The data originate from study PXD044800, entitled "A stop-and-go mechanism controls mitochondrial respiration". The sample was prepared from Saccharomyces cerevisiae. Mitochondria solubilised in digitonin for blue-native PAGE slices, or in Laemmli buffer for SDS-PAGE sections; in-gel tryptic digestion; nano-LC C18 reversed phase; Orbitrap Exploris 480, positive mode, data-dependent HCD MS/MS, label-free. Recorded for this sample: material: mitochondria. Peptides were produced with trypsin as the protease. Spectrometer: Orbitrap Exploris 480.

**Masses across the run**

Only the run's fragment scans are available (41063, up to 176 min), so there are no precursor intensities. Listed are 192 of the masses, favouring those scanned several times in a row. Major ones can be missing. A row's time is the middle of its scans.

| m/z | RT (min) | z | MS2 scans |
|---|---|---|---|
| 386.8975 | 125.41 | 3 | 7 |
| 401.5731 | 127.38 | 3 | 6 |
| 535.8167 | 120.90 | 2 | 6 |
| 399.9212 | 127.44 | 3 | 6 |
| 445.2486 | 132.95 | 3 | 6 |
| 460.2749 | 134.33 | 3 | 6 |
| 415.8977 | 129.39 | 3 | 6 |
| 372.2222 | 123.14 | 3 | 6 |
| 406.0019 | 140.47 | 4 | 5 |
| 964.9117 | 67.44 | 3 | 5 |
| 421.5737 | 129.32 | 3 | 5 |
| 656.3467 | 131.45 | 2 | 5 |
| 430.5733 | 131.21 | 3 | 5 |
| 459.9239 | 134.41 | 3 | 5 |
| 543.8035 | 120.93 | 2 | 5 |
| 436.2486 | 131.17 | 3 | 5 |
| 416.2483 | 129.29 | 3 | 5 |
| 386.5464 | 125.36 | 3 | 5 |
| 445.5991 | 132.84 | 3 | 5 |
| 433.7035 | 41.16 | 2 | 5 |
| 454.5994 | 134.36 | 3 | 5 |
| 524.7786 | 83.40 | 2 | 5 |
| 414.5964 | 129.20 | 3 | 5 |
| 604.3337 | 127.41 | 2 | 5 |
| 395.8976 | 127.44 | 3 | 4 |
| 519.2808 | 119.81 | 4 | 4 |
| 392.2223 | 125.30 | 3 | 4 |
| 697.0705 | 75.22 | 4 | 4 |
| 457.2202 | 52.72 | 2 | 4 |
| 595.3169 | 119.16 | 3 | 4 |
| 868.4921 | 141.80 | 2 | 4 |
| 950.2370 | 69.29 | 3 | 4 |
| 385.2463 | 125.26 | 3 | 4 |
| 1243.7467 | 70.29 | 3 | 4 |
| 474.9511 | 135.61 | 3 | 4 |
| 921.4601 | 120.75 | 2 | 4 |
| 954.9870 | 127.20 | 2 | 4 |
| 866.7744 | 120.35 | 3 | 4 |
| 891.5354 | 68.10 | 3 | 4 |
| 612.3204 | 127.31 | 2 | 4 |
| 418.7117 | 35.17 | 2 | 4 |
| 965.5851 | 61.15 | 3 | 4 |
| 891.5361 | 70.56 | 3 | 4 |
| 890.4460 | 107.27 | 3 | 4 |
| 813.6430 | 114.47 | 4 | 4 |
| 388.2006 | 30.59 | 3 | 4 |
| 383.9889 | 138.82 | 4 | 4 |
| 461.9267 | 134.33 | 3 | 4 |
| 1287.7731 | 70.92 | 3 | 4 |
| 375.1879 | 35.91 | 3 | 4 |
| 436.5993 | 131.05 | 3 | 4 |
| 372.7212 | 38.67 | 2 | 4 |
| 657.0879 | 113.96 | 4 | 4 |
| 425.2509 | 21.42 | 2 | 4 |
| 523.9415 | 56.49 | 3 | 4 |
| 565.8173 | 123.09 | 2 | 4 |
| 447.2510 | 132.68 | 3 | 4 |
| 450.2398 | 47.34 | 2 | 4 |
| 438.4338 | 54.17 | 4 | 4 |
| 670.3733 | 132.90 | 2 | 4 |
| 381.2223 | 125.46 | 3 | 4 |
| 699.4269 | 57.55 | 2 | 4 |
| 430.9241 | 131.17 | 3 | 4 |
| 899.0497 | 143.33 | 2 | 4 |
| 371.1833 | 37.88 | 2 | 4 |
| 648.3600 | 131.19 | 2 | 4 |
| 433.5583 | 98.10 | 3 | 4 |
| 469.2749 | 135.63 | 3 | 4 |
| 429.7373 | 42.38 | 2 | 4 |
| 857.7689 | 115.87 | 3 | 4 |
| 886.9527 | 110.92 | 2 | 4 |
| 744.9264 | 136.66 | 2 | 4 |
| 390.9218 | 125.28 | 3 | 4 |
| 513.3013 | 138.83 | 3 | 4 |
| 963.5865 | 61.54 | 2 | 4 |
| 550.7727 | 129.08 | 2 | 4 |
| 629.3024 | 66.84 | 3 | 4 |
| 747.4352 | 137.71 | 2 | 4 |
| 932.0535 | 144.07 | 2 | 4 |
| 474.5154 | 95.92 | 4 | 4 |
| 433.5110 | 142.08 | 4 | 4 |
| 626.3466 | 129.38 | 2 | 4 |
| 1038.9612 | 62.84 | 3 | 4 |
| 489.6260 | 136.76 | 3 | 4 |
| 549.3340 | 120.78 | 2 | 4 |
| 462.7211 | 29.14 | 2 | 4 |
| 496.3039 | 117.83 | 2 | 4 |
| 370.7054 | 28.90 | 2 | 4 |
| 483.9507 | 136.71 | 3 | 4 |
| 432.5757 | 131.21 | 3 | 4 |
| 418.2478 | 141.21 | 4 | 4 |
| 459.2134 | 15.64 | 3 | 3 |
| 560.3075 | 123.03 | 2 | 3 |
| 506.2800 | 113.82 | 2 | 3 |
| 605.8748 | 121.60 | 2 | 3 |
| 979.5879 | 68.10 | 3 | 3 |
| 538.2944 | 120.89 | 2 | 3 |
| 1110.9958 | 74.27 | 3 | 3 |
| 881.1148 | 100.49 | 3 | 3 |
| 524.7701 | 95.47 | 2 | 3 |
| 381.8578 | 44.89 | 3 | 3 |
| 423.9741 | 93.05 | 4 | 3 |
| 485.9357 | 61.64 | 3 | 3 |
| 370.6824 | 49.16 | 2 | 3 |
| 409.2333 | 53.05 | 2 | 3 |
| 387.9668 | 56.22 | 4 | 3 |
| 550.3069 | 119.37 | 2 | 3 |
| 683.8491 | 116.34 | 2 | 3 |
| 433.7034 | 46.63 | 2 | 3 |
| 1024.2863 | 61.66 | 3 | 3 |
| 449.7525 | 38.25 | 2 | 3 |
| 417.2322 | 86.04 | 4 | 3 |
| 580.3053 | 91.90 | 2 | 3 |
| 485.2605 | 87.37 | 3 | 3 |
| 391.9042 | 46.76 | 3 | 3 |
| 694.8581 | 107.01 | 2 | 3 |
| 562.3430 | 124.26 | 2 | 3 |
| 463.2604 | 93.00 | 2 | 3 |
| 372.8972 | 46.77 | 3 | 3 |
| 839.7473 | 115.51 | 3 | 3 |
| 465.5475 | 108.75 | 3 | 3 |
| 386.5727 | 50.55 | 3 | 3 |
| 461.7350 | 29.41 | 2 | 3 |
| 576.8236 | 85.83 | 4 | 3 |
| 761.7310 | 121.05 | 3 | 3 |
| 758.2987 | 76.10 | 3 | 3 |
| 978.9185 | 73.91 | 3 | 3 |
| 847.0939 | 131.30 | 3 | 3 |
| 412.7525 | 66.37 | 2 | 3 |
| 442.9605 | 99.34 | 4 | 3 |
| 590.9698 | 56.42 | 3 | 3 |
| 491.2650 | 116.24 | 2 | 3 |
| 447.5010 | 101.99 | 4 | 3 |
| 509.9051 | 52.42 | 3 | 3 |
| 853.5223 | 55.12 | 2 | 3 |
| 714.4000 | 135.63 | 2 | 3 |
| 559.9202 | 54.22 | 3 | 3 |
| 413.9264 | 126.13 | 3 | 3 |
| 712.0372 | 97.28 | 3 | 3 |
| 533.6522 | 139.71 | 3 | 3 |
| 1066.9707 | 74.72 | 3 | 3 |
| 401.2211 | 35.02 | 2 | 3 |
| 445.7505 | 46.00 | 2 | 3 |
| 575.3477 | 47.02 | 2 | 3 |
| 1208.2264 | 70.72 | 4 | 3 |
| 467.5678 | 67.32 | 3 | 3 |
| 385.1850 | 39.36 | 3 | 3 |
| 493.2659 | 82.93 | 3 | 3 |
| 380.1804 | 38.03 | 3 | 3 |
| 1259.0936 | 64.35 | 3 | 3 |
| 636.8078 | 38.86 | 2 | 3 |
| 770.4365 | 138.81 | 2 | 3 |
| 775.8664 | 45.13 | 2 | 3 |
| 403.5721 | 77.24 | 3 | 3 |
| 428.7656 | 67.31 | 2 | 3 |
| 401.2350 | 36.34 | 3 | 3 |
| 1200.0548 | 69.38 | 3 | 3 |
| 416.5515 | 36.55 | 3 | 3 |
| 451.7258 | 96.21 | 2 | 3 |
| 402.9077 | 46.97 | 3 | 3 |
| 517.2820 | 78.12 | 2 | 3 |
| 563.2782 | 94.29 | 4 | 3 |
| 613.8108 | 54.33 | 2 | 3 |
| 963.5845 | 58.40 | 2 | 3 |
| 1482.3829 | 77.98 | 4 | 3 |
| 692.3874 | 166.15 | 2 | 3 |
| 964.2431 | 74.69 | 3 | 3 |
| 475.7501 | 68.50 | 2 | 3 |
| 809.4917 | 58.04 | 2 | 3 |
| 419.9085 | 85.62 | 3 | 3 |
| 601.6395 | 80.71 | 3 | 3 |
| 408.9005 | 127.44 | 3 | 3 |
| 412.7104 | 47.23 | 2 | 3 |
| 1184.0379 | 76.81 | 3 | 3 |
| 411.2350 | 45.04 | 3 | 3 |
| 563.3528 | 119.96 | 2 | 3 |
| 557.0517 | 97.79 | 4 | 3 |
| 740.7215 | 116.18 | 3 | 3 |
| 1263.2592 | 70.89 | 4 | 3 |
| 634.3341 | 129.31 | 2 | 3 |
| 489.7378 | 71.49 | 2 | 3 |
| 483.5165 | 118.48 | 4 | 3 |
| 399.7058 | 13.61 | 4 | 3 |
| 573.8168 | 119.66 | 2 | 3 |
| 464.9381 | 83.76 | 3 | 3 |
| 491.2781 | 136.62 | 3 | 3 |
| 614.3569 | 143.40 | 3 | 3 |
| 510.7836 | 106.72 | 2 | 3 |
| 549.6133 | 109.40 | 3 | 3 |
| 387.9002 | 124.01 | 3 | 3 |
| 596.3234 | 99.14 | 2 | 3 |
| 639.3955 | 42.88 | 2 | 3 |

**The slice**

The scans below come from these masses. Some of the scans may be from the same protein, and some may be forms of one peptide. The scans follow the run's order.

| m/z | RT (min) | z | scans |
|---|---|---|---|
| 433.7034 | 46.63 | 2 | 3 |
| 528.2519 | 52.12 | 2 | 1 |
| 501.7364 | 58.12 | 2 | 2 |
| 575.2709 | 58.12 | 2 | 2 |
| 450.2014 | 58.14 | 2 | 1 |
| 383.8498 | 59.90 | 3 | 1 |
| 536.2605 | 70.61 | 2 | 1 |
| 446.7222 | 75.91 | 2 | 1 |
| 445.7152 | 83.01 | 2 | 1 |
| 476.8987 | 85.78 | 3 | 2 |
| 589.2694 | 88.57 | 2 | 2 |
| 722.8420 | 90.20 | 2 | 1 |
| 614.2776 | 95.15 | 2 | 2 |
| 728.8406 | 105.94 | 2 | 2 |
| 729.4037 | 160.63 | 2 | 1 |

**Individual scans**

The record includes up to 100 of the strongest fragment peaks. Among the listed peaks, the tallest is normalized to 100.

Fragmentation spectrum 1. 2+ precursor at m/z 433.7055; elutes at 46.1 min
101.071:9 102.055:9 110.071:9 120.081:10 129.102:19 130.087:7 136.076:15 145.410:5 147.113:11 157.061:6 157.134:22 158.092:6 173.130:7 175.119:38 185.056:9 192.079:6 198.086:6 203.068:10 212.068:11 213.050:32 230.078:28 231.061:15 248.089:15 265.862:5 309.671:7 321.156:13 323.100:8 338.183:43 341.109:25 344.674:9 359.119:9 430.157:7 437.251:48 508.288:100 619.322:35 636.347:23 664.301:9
Peptide call: [Formyl]-DSQAVYR
Assignment confidence: 90%
From: Large ribosomal subunit protein mL44 (MRPL3, P36516)
Explained peaks:
101.07,immonium Q
136.08,immonium Y
158.09,y1-NH3
175.12,y1
203.07,a2
213.05,b2-H2O
231.06,b2
321.16,y2-NH3
338.18,y2
341.11,b3-H2O
359.12,b3
430.16,b4
437.25,y3
508.29,y4
619.32,y5-NH3
636.35,y5

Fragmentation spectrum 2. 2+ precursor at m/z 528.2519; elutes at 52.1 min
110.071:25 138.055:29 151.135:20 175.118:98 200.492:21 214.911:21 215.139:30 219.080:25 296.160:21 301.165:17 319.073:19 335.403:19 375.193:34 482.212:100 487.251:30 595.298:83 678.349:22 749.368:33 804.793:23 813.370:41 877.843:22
Peptide call: ELAM[Oxidation]LC[Trioxidation]RR
Assignment confidence: 85%
From: Large ribosomal subunit protein mL44 (MRPL3, P36516)
Explained peaks:
175.12,y1
215.14,a2
219.08,internal-AM[Oxidation]
296.16,b3-H2O
482.21,y3
595.30,y4
749.37,y6-CH4SO
813.37,y6

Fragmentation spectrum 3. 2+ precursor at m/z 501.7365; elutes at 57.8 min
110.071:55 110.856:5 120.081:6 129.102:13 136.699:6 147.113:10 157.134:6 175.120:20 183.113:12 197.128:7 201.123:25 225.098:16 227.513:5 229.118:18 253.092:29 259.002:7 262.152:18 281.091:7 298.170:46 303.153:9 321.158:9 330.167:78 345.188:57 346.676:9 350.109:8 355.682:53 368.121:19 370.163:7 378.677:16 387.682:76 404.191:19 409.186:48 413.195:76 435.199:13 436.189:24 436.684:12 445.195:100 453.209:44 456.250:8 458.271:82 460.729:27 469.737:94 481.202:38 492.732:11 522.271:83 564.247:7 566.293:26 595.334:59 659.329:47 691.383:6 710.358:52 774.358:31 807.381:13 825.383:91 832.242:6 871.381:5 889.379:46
Peptide call: IDDHIM[Oxidation]SR
Assignment confidence: 99%
From: Large ribosomal subunit protein mL44 (MRPL3, P36516)
Explained peaks:
110.07,immonium H
175.12,y1
201.12,a2
225.10,internal-DH-CO
229.12,b2
253.09,internal-DH
262.15,y2
298.17,y5-CH4SO²⁺
330.17,y5²⁺
345.19,y3-CH4SO
355.68,y6-CH4SO²⁺
368.12,internal-DDH
378.68,y6-H2O²⁺
387.68,y6²⁺
409.19,y3
413.20,y7-CH4SO²⁺
436.19,y7-H2O²⁺
436.68,y7-NH3²⁺
445.20,y7²⁺
453.21,a4
458.27,y4-CH4SO
469.74,parent-CH4SO²⁺
481.20,b4
492.73,parent-H2O²⁺
522.27,y4
595.33,y5-CH4SO
659.33,y5
710.36,y6-CH4SO
774.36,y6
825.38,y7-CH4SO
871.38,y7-H2O
889.38,y7

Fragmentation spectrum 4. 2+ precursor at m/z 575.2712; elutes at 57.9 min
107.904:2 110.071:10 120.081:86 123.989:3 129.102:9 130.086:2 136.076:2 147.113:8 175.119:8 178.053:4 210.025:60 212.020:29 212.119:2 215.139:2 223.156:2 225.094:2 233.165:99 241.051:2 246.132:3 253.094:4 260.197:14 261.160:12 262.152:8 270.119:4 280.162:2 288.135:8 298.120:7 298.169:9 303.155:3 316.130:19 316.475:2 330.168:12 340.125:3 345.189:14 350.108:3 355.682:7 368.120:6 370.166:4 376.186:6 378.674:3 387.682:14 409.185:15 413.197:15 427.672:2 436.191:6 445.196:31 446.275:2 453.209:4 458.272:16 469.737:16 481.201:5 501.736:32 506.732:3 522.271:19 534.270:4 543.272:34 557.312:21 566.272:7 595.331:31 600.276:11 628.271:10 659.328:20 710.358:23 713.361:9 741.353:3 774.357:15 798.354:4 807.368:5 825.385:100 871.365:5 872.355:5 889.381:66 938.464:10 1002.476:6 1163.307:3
Against scan 3, the neutral mass is about 147.07 Da heavier. The peaks in common include that scan's y3, y4, y5, y5²⁺, y6, y6²⁺, y7 and y7²⁺. Moved by the same mass: that scan's b2 to 376.19 (b3 here), b4 to 628.27 (b5 here).
Peptide call: FIDDHIM[Oxidation]SR
Assignment confidence: 99%
From: Large ribosomal subunit protein mL44 (MRPL3, P36516)
Explained peaks:
110.07,immonium H
120.08,immonium F
175.12,y1
233.17,a2
253.09,internal-DH
261.16,b2
262.15,y2
298.17,y5-CH4SO²⁺
330.17,y5²⁺
345.19,y3-CH4SO
355.68,y6-CH4SO²⁺
368.12,internal-DDH
376.19,b3
378.67,y6-H2O²⁺
387.68,y6²⁺
409.19,y3
413.20,y7-CH4SO²⁺
436.19,y7-H2O²⁺
445.20,y7²⁺
458.27,y4-CH4SO
469.74,y8-CH4SO²⁺
481.20,internal-IDDH
501.74,y8²⁺
522.27,y4
543.27,parent-CH4SO²⁺
566.27,parent-H2O²⁺
595.33,y5-CH4SO
600.28,a5
628.27,b5
659.33,y5
710.36,y6-CH4SO
713.36,a6
741.35,b6
774.36,y6
825.39,y7-CH4SO
871.37,y7-H2O
872.36,y7-NH3
889.38,y7
938.46,y8-CH4SO
1002.48,y8

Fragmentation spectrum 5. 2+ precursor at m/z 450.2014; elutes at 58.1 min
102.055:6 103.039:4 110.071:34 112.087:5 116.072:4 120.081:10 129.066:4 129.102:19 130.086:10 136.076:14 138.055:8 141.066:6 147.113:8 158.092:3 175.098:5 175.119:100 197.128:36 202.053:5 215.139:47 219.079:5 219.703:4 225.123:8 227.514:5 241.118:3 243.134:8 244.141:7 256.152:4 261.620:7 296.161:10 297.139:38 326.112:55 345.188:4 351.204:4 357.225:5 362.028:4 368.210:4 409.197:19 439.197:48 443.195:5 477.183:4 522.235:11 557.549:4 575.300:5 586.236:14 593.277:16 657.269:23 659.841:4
Relative to scan 2, this peptide measures about 156.10 Da lighter. Shared peaks include scan 2's y1. Moved by the same mass: scan 2's y3 to 326.11 (y2 here), y4 to 439.20 (y3 here), y6 to 657.27 (y5 here).
Peptide call: ELAM[Oxidation]LC[Trioxidation]R
Assignment confidence: 90%
From: Large ribosomal subunit protein mL44 (MRPL3, P36516)
Explained peaks:
102.06,a1
112.09,immonium R-NH3
158.09,y1-NH3
175.12,y1
215.14,a2
219.08,internal-AM[Oxidation]
225.12,b2-H2O
243.13,b2
296.16,b3-H2O
326.11,y2
439.20,y3
443.20,b4-H2O
522.24,y4-CH4SO
586.24,y4
657.27,y5

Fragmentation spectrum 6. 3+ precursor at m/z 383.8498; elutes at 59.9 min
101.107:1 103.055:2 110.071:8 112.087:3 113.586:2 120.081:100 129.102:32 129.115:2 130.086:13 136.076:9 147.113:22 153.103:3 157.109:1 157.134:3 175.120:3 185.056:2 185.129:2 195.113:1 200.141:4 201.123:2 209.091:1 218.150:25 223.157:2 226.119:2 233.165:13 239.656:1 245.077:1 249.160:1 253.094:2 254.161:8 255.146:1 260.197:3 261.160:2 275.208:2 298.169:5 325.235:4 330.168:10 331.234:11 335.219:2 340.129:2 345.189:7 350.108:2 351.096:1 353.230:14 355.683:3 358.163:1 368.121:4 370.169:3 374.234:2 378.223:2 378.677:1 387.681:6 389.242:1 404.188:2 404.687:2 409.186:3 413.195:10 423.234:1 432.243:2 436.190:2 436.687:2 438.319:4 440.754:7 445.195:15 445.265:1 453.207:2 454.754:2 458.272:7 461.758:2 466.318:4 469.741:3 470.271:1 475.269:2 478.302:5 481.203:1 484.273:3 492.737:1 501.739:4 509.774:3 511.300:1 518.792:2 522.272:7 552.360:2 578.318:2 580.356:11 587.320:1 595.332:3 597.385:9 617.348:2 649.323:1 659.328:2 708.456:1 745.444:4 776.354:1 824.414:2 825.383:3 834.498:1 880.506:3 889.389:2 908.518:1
Same neutral mass as scan 4, at another charge, but 2 min later. The peaks in common include that scan's y3, y4, y5, y5²⁺, y6²⁺, y7, y7²⁺ and y8²⁺.
Peptide call: FIDDHIM[Oxidation]SR
Assignment confidence: 99%
From: Large ribosomal subunit protein mL44 (MRPL3, P36516)
Explained peaks:
110.07,immonium H
112.09,immonium R-NH3
120.08,immonium F
129.12,immonium R
157.11,y1-H2O
175.12,y1
233.17,a2
261.16,b2
298.17,y5-CH4SO²⁺
330.17,y5²⁺
345.19,y3-CH4SO
355.68,y6-CH4SO²⁺
368.12,internal-DDH
378.68,y6-H2O²⁺
387.68,y6²⁺
409.19,y3
413.20,y7-CH4SO²⁺
436.19,y7-H2O²⁺
436.69,y7-NH3²⁺
445.20,y7²⁺
458.27,y4-CH4SO
469.74,y8-CH4SO²⁺
481.20,internal-IDDH
492.74,y8-H2O²⁺
501.74,y8²⁺
522.27,y4
595.33,y5-CH4SO
659.33,y5
825.38,y7-CH4SO
889.39,y7
Another precursor seems to contribute: RPVLNKGDSSFIAK (4+), giving y1 147.11, y2 218.15, b2 254.16, y3 331.23, b3 353.23, y4 478.30, b5 580.36, b6 708.46, y8 824.41, b8 880.51

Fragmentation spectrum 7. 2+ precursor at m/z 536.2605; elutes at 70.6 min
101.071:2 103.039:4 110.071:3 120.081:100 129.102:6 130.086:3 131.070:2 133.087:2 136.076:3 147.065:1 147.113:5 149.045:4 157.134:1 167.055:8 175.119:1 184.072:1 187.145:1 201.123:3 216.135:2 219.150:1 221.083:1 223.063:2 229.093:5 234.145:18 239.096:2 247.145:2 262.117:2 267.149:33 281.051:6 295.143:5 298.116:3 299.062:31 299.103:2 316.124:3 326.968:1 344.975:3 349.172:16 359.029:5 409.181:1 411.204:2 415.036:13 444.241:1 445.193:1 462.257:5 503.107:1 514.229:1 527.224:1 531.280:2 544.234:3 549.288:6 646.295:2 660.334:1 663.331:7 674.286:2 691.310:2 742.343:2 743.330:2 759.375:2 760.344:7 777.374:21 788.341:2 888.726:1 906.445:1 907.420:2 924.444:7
Peptide call: FFNNSLN[Deamidated]SK
Assignment confidence: 99%
From: Large ribosomal subunit protein mL44 (MRPL3, P36516)
Explained peaks:
120.08,immonium F
129.10,y1-H2O
130.09,y1-NH3
147.11,y1
201.12,internal-SL
216.14,y2-H2O
229.09,internal-NN
234.15,y2
262.12,internal-FN
267.15,a2
295.14,b2
298.12,internal-NNS-H2O
316.12,internal-NNS
349.17,y3
444.24,y4-H2O
462.26,y4
531.28,y5-H2O
549.29,y5
663.33,y6
760.34,y7-NH3
777.37,y7
907.42,y8-NH3
924.44,y8

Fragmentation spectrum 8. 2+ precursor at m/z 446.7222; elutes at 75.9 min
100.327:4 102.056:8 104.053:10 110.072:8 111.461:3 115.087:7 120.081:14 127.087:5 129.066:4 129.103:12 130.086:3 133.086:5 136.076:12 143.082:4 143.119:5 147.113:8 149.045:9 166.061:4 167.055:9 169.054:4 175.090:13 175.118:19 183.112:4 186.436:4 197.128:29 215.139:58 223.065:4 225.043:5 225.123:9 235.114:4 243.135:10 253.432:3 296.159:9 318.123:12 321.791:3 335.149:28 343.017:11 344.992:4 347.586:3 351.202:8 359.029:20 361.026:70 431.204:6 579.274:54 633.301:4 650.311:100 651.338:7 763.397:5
Relative to scan 5, this peptide measures about 6.96 Da lighter. Shared peaks include that scan's b2 and y1. Moved by the same mass: scan 5's y4 to 579.27, y5 to 650.31.
Peptide call: ELAMLC[Carbamidomethyl]R
Assignment confidence: 98%
From: Large ribosomal subunit protein mL44 (MRPL3, P36516)
Explained peaks:
102.06,a1
104.05,immonium M
175.12,y1
215.14,a2
225.12,b2-H2O
243.14,b2
296.16,b3-H2O
318.12,y2-NH3
335.15,y2
431.20,y3-NH3
579.27,y4
650.31,y5
763.40,y6

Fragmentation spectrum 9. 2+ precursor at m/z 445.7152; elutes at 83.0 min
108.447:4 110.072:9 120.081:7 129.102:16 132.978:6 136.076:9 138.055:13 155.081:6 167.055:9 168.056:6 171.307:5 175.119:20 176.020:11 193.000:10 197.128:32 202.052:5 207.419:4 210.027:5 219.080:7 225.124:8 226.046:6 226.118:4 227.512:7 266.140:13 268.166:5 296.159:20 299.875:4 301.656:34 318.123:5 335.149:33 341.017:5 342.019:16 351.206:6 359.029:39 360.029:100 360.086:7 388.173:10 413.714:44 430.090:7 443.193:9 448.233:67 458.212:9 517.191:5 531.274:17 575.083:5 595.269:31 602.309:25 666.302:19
Peptide call: [Glu->pyro-Glu]-ELAM[Oxidation]LC[Carbamidomethyl]R
Assignment confidence: 75%
From: Large ribosomal subunit protein mL44 (MRPL3, P36516), if the peptide is right
Explained peaks:
175.12,y1
197.13,a2
225.12,b2
268.17,a3
296.16,b3
318.12,y2-NH3
335.15,y2
413.71,parent-CH4SO²⁺
443.19,b4
448.23,y3
531.27,y4-CH4SO
595.27,y4
602.31,y5-CH4SO
666.30,y5

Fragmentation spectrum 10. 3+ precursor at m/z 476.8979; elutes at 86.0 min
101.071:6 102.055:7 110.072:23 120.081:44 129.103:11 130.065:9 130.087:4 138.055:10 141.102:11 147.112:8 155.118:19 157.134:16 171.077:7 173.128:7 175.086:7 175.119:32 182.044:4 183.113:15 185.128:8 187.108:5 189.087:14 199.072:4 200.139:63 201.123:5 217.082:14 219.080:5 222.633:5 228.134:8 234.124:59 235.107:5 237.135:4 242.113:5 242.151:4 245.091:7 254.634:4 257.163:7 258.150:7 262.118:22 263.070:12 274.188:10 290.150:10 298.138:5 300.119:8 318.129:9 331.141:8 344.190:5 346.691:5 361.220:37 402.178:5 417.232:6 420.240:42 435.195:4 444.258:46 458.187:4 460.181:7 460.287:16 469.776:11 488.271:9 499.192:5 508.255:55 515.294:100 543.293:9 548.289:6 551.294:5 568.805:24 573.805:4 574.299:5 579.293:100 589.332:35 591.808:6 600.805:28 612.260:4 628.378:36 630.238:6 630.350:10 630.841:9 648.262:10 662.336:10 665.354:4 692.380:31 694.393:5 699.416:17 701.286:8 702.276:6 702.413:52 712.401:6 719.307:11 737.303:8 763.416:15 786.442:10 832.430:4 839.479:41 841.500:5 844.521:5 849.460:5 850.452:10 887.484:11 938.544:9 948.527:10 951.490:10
Peptide call: NFSETSALAM[Oxidation]SVR
Assignment confidence: 99%
From: Large ribosomal subunit protein mL44 (MRPL3, P36516)
Explained peaks:
102.06,immonium E
120.08,immonium F
175.12,y1
222.63,y4-CH4SO²⁺
234.12,a2
245.09,b2-NH3
254.63,y4²⁺
257.16,y2-NH3
258.15,y5-CH4SO²⁺
262.12,b2
274.19,y2
290.15,y5²⁺
300.12,internal-SET-H2O
318.13,internal-SET
331.14,b3-H2O
344.19,y3-NH3
346.69,y6²⁺
361.22,y3
444.26,y4-CH4SO
460.18,b4-H2O
508.26,y4
515.29,y5-CH4SO
579.29,y5
628.38,y6-CH4SO
648.26,b6-H2O
692.38,y6
699.42,y7-CH4SO
719.31,b7-H2O
737.30,b7
763.42,y7
786.44,y8-CH4SO
832.43,y8-H2O
850.45,y8
951.49,y9
Another precursor seems to contribute: NIDM[Oxidation]VHLESVVR (3+), giving b2 228.13, y4 460.29, y5 589.33, y6 702.41, y7 839.48, y8 938.54

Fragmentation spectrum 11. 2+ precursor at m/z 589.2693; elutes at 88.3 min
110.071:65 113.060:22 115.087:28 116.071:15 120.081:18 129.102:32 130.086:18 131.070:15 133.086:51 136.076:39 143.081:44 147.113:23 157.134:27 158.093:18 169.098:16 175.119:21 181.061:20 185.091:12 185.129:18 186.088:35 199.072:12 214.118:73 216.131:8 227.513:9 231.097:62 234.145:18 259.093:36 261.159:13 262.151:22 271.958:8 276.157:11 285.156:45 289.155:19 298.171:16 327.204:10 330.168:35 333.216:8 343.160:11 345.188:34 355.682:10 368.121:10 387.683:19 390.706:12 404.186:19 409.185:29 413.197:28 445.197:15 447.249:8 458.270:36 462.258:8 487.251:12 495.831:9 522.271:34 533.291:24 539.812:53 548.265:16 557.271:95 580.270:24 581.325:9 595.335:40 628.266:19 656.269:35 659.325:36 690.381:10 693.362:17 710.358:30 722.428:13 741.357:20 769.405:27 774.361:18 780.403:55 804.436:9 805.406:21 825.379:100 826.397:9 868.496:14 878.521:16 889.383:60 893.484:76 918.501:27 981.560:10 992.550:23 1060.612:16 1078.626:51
Relative to scan 4, this peptide measures about 28.00 Da heavier. Shared peaks include that scan's y3, y4, y5, y5²⁺, y6, y6²⁺, y7 and y7²⁺. Shifted by that mass: scan 4's b2 to 289.16, b3 to 404.19, b5 to 656.27.
Peptide call: [Formyl]-FIDDHIM[Oxidation]SR
Assignment confidence: 80%
From: Large ribosomal subunit protein mL44 (MRPL3, P36516), if the peptide is right
Explained peaks:
110.07,immonium H
120.08,immonium F
158.09,y1-NH3
175.12,y1
261.16,a2
262.15,y2
289.16,b2
298.17,y5-CH4SO²⁺
330.17,y5²⁺
345.19,y3-CH4SO
355.68,y6-CH4SO²⁺
368.12,internal-DDH
387.68,y6²⁺
404.19,b3
409.19,y3
413.20,y7-CH4SO²⁺
445.20,y7²⁺
458.27,y4-CH4SO
522.27,y4
557.27,parent-CH4SO²⁺
580.27,parent-H2O²⁺
595.34,y5-CH4SO
656.27,b5
659.33,y5
710.36,y6-CH4SO
774.36,y6
889.38,y7

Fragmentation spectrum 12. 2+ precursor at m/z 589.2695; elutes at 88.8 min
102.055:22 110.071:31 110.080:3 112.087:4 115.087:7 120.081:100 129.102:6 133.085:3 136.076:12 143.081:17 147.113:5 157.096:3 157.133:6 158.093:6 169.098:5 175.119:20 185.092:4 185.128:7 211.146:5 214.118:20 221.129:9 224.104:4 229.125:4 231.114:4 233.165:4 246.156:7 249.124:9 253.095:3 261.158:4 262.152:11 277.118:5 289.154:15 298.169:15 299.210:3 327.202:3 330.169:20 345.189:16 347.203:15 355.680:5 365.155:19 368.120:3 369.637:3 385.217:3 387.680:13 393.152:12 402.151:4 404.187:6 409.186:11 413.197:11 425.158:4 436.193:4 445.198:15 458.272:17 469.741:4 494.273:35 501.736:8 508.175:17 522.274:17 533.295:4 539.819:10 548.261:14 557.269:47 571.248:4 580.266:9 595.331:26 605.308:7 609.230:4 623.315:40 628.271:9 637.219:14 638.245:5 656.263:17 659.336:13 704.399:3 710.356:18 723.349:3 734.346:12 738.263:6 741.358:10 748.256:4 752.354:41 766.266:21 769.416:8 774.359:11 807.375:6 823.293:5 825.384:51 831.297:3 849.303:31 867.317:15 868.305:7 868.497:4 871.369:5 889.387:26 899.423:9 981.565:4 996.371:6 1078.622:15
Relative to scan 4, the neutral mass is about 28.00 Da heavier. Recurring here: that scan's y4, y5, y5²⁺, y6, y6²⁺, y7, y7²⁺ and y8²⁺. Shifted by that mass: that scan's b2 to 289.15, b3 to 404.19, b5 to 656.26.
Peptide call: [Formyl]-FIDDHIM[Oxidation]SR
Assignment confidence: 85%
From: Large ribosomal subunit protein mL44 (MRPL3, P36516)
Explained peaks:
110.07,immonium H
112.09,immonium R-NH3
120.08,immonium F
158.09,y1-NH3
175.12,y1
261.16,a2
262.15,y2
289.15,b2
298.17,y5-CH4SO²⁺
330.17,y5²⁺
345.19,y3-CH4SO
368.12,internal-DDH
387.68,y6²⁺
404.19,b3
409.19,y3
413.20,y7-CH4SO²⁺
436.19,y7-H2O²⁺
445.20,y7²⁺
458.27,y4-CH4SO
469.74,y8-CH4SO²⁺
501.74,y8²⁺
522.27,y4
557.27,parent-CH4SO²⁺
580.27,parent-H2O²⁺
595.33,y5-CH4SO
628.27,a5
638.25,b5-H2O
656.26,b5
659.34,y5
710.36,y6-CH4SO
774.36,y6
825.38,y7-CH4SO
871.37,y7-H2O
889.39,y7

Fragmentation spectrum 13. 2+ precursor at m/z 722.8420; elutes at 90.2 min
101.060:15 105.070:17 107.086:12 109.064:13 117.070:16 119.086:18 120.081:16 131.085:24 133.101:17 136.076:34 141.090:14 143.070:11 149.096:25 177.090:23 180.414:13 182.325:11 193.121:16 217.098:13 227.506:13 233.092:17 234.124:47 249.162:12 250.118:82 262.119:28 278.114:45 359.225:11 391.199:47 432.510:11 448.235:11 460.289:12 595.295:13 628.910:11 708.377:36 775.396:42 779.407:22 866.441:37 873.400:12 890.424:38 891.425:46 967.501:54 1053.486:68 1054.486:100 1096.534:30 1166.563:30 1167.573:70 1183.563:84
Relative to scan 10, the neutral mass is about 16.00 Da heavier. Recurring here: scan 10's b2. Moved by the same mass: scan 10's y5 to 595.30, y6 to 708.38, y7 to 779.41, y8 to 866.44, y9 to 967.50.
Peptide call: NFSETSALAM[Dioxidation]SVR
Assignment confidence: 85%
From: Large ribosomal subunit protein mL44 (MRPL3, P36516)
Explained peaks:
120.08,immonium F
234.12,a2
262.12,b2
595.30,y5
708.38,y6
779.41,y7
866.44,y8
967.50,y9
1096.53,y10
1183.56,y11

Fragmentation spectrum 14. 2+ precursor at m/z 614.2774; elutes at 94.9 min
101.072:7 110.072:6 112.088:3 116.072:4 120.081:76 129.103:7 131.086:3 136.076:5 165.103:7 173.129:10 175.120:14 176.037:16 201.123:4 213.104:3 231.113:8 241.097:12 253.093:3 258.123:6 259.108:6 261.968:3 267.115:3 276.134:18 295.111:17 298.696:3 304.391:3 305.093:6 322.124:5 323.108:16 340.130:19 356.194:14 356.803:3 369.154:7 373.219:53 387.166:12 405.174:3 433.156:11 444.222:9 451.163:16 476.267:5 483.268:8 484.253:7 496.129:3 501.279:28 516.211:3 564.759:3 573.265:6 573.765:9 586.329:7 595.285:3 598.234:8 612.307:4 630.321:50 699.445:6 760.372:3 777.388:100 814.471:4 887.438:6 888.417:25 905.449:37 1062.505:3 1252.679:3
Peptide call: [Formyl]-M[Oxidation]FQFEQPTR
Assignment confidence: 90%
From: Large ribosomal subunit protein mL44 (MRPL3, P36516)
Explained peaks:
101.07,immonium Q
112.09,immonium R-NH3
120.08,immonium F
175.12,y1
176.04,b1
259.11,b2-CH4SO
276.13,internal-FQ
295.11,a2
305.09,b2-H2O
323.11,b2
356.19,y3-NH3
373.22,y3
387.17,b3-CH4SO
433.16,b3-H2O
444.22,y7-H2O²⁺
451.16,b3
483.27,y4-H2O
484.25,y4-NH3
501.28,y4
598.23,b4
612.31,y5-H2O
630.32,y5
760.37,y6-NH3
777.39,y6
887.44,y7-H2O
888.42,y7-NH3
905.45,y7

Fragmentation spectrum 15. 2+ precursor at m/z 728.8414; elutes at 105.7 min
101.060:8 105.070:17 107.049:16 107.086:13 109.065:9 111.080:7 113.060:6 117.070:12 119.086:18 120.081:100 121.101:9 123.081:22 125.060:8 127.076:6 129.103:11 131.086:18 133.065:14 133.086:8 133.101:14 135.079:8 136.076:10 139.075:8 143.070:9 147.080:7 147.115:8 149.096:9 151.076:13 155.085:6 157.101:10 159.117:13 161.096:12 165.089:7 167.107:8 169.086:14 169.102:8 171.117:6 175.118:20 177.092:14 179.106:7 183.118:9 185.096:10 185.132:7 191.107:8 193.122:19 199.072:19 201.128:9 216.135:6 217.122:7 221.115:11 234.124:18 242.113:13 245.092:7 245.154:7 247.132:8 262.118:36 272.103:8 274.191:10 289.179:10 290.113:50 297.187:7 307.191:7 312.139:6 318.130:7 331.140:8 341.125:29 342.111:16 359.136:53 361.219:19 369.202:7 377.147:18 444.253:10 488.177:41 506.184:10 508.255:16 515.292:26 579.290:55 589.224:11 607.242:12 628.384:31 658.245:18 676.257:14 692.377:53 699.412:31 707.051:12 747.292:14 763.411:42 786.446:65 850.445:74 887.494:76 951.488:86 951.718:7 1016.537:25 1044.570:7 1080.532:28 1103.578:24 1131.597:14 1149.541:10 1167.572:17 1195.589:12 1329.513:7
Against scan 10, this peptide measures about 28.00 Da heavier. Recurring here: that scan's y2, y3, y4, y5, y6, y7, y8 and y9. Shifted by that mass: scan 10's b2 to 290.11.
Peptide call: [Formyl]-NFSETSALAM[Oxidation]SVR
Assignment confidence: 90%
From: Large ribosomal subunit protein mL44 (MRPL3, P36516)
Explained peaks:
120.08,immonium F
175.12,y1
262.12,a2
272.10,b2-H2O
274.19,y2
290.11,b2
318.13,internal-SET
359.14,b3-H2O
361.22,y3
377.15,b3
444.25,y4-CH4SO
488.18,b4-H2O
506.18,b4
508.26,y4
515.29,y5-CH4SO
579.29,y5
589.22,b5-H2O
607.24,b5
676.26,b6-H2O
692.38,y6
699.41,y7-CH4SO
747.29,b7-H2O
763.41,y7
786.45,y8-CH4SO
850.45,y8
887.49,y9-CH4SO
951.49,y9
1016.54,y10-CH4SO
1080.53,y10
1149.54,y11-H2O
1167.57,y11

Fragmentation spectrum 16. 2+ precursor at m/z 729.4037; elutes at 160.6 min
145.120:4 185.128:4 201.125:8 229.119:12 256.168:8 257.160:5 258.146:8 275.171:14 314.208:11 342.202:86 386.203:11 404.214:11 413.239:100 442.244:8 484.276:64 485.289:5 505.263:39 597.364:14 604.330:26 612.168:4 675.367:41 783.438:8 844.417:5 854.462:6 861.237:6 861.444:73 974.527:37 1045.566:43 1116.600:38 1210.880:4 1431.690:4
Peptide call: [Formyl]-SIIAAIWAVTEQK
Assignment confidence: 90%
From: Large ribosomal subunit protein mL44 (MRPL3, P36516)
Explained peaks:
185.13,internal-IA
201.13,a2
229.12,b2
257.16,y2-H2O
258.15,y2-NH3
275.17,y2
314.21,a3
342.20,b3
386.20,y3-H2O
404.21,y3
413.24,b4
442.24,internal-AAIW
484.28,b5
505.26,y4
597.36,b6
604.33,y5
675.37,y6
783.44,b7
844.42,y7-NH3
861.44,y7
974.53,y8
1045.57,y9
1116.60,y10

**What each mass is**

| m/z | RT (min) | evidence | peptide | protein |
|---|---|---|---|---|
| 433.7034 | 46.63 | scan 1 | [Formyl]-DSQAVYR | MRPL3 |
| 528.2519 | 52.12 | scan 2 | ELAM[Oxidation]LC[Trioxidation]RR | MRPL3 |
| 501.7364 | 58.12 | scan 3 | IDDHIM[Oxidation]SR | MRPL3 |
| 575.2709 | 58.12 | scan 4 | FIDDHIM[Oxidation]SR | MRPL3 |
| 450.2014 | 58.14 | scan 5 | ELAM[Oxidation]LC[Trioxidation]R | MRPL3 |
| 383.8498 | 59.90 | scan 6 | FIDDHIM[Oxidation]SR | MRPL3 |
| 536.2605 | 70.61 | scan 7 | FFNNSLN[Deamidated]SK | MRPL3 |
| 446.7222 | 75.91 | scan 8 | ELAMLC[Carbamidomethyl]R | MRPL3 |
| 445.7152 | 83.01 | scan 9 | [Glu->pyro-Glu]-ELAM[Oxidation]LC[Carbamidomethyl]R (uncertain) | MRPL3, if the peptide is right |
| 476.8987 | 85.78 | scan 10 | NFSETSALAM[Oxidation]SVR | MRPL3 |
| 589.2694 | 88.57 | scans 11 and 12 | [Formyl]-FIDDHIM[Oxidation]SR | MRPL3 |
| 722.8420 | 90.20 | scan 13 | NFSETSALAM[Dioxidation]SVR | MRPL3 |
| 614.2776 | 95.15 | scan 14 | [Formyl]-M[Oxidation]FQFEQPTR | MRPL3 |
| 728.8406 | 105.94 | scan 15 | [Formyl]-NFSETSALAM[Oxidation]SVR | MRPL3 |
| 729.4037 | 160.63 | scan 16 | [Formyl]-SIIAAIWAVTEQK | MRPL3 |

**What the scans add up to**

- Scans 1, 2, 3, 4, 5, 6, 7, 8, 10, 12, 13, 14, 15 and 16: 9 peptides of Large ribosomal subunit protein mL44 (MRPL3, P36516). These scans cover residues 231-239, 249-290 and 297-313 of its 390 residues. Scans 9 and 11 may belong here too.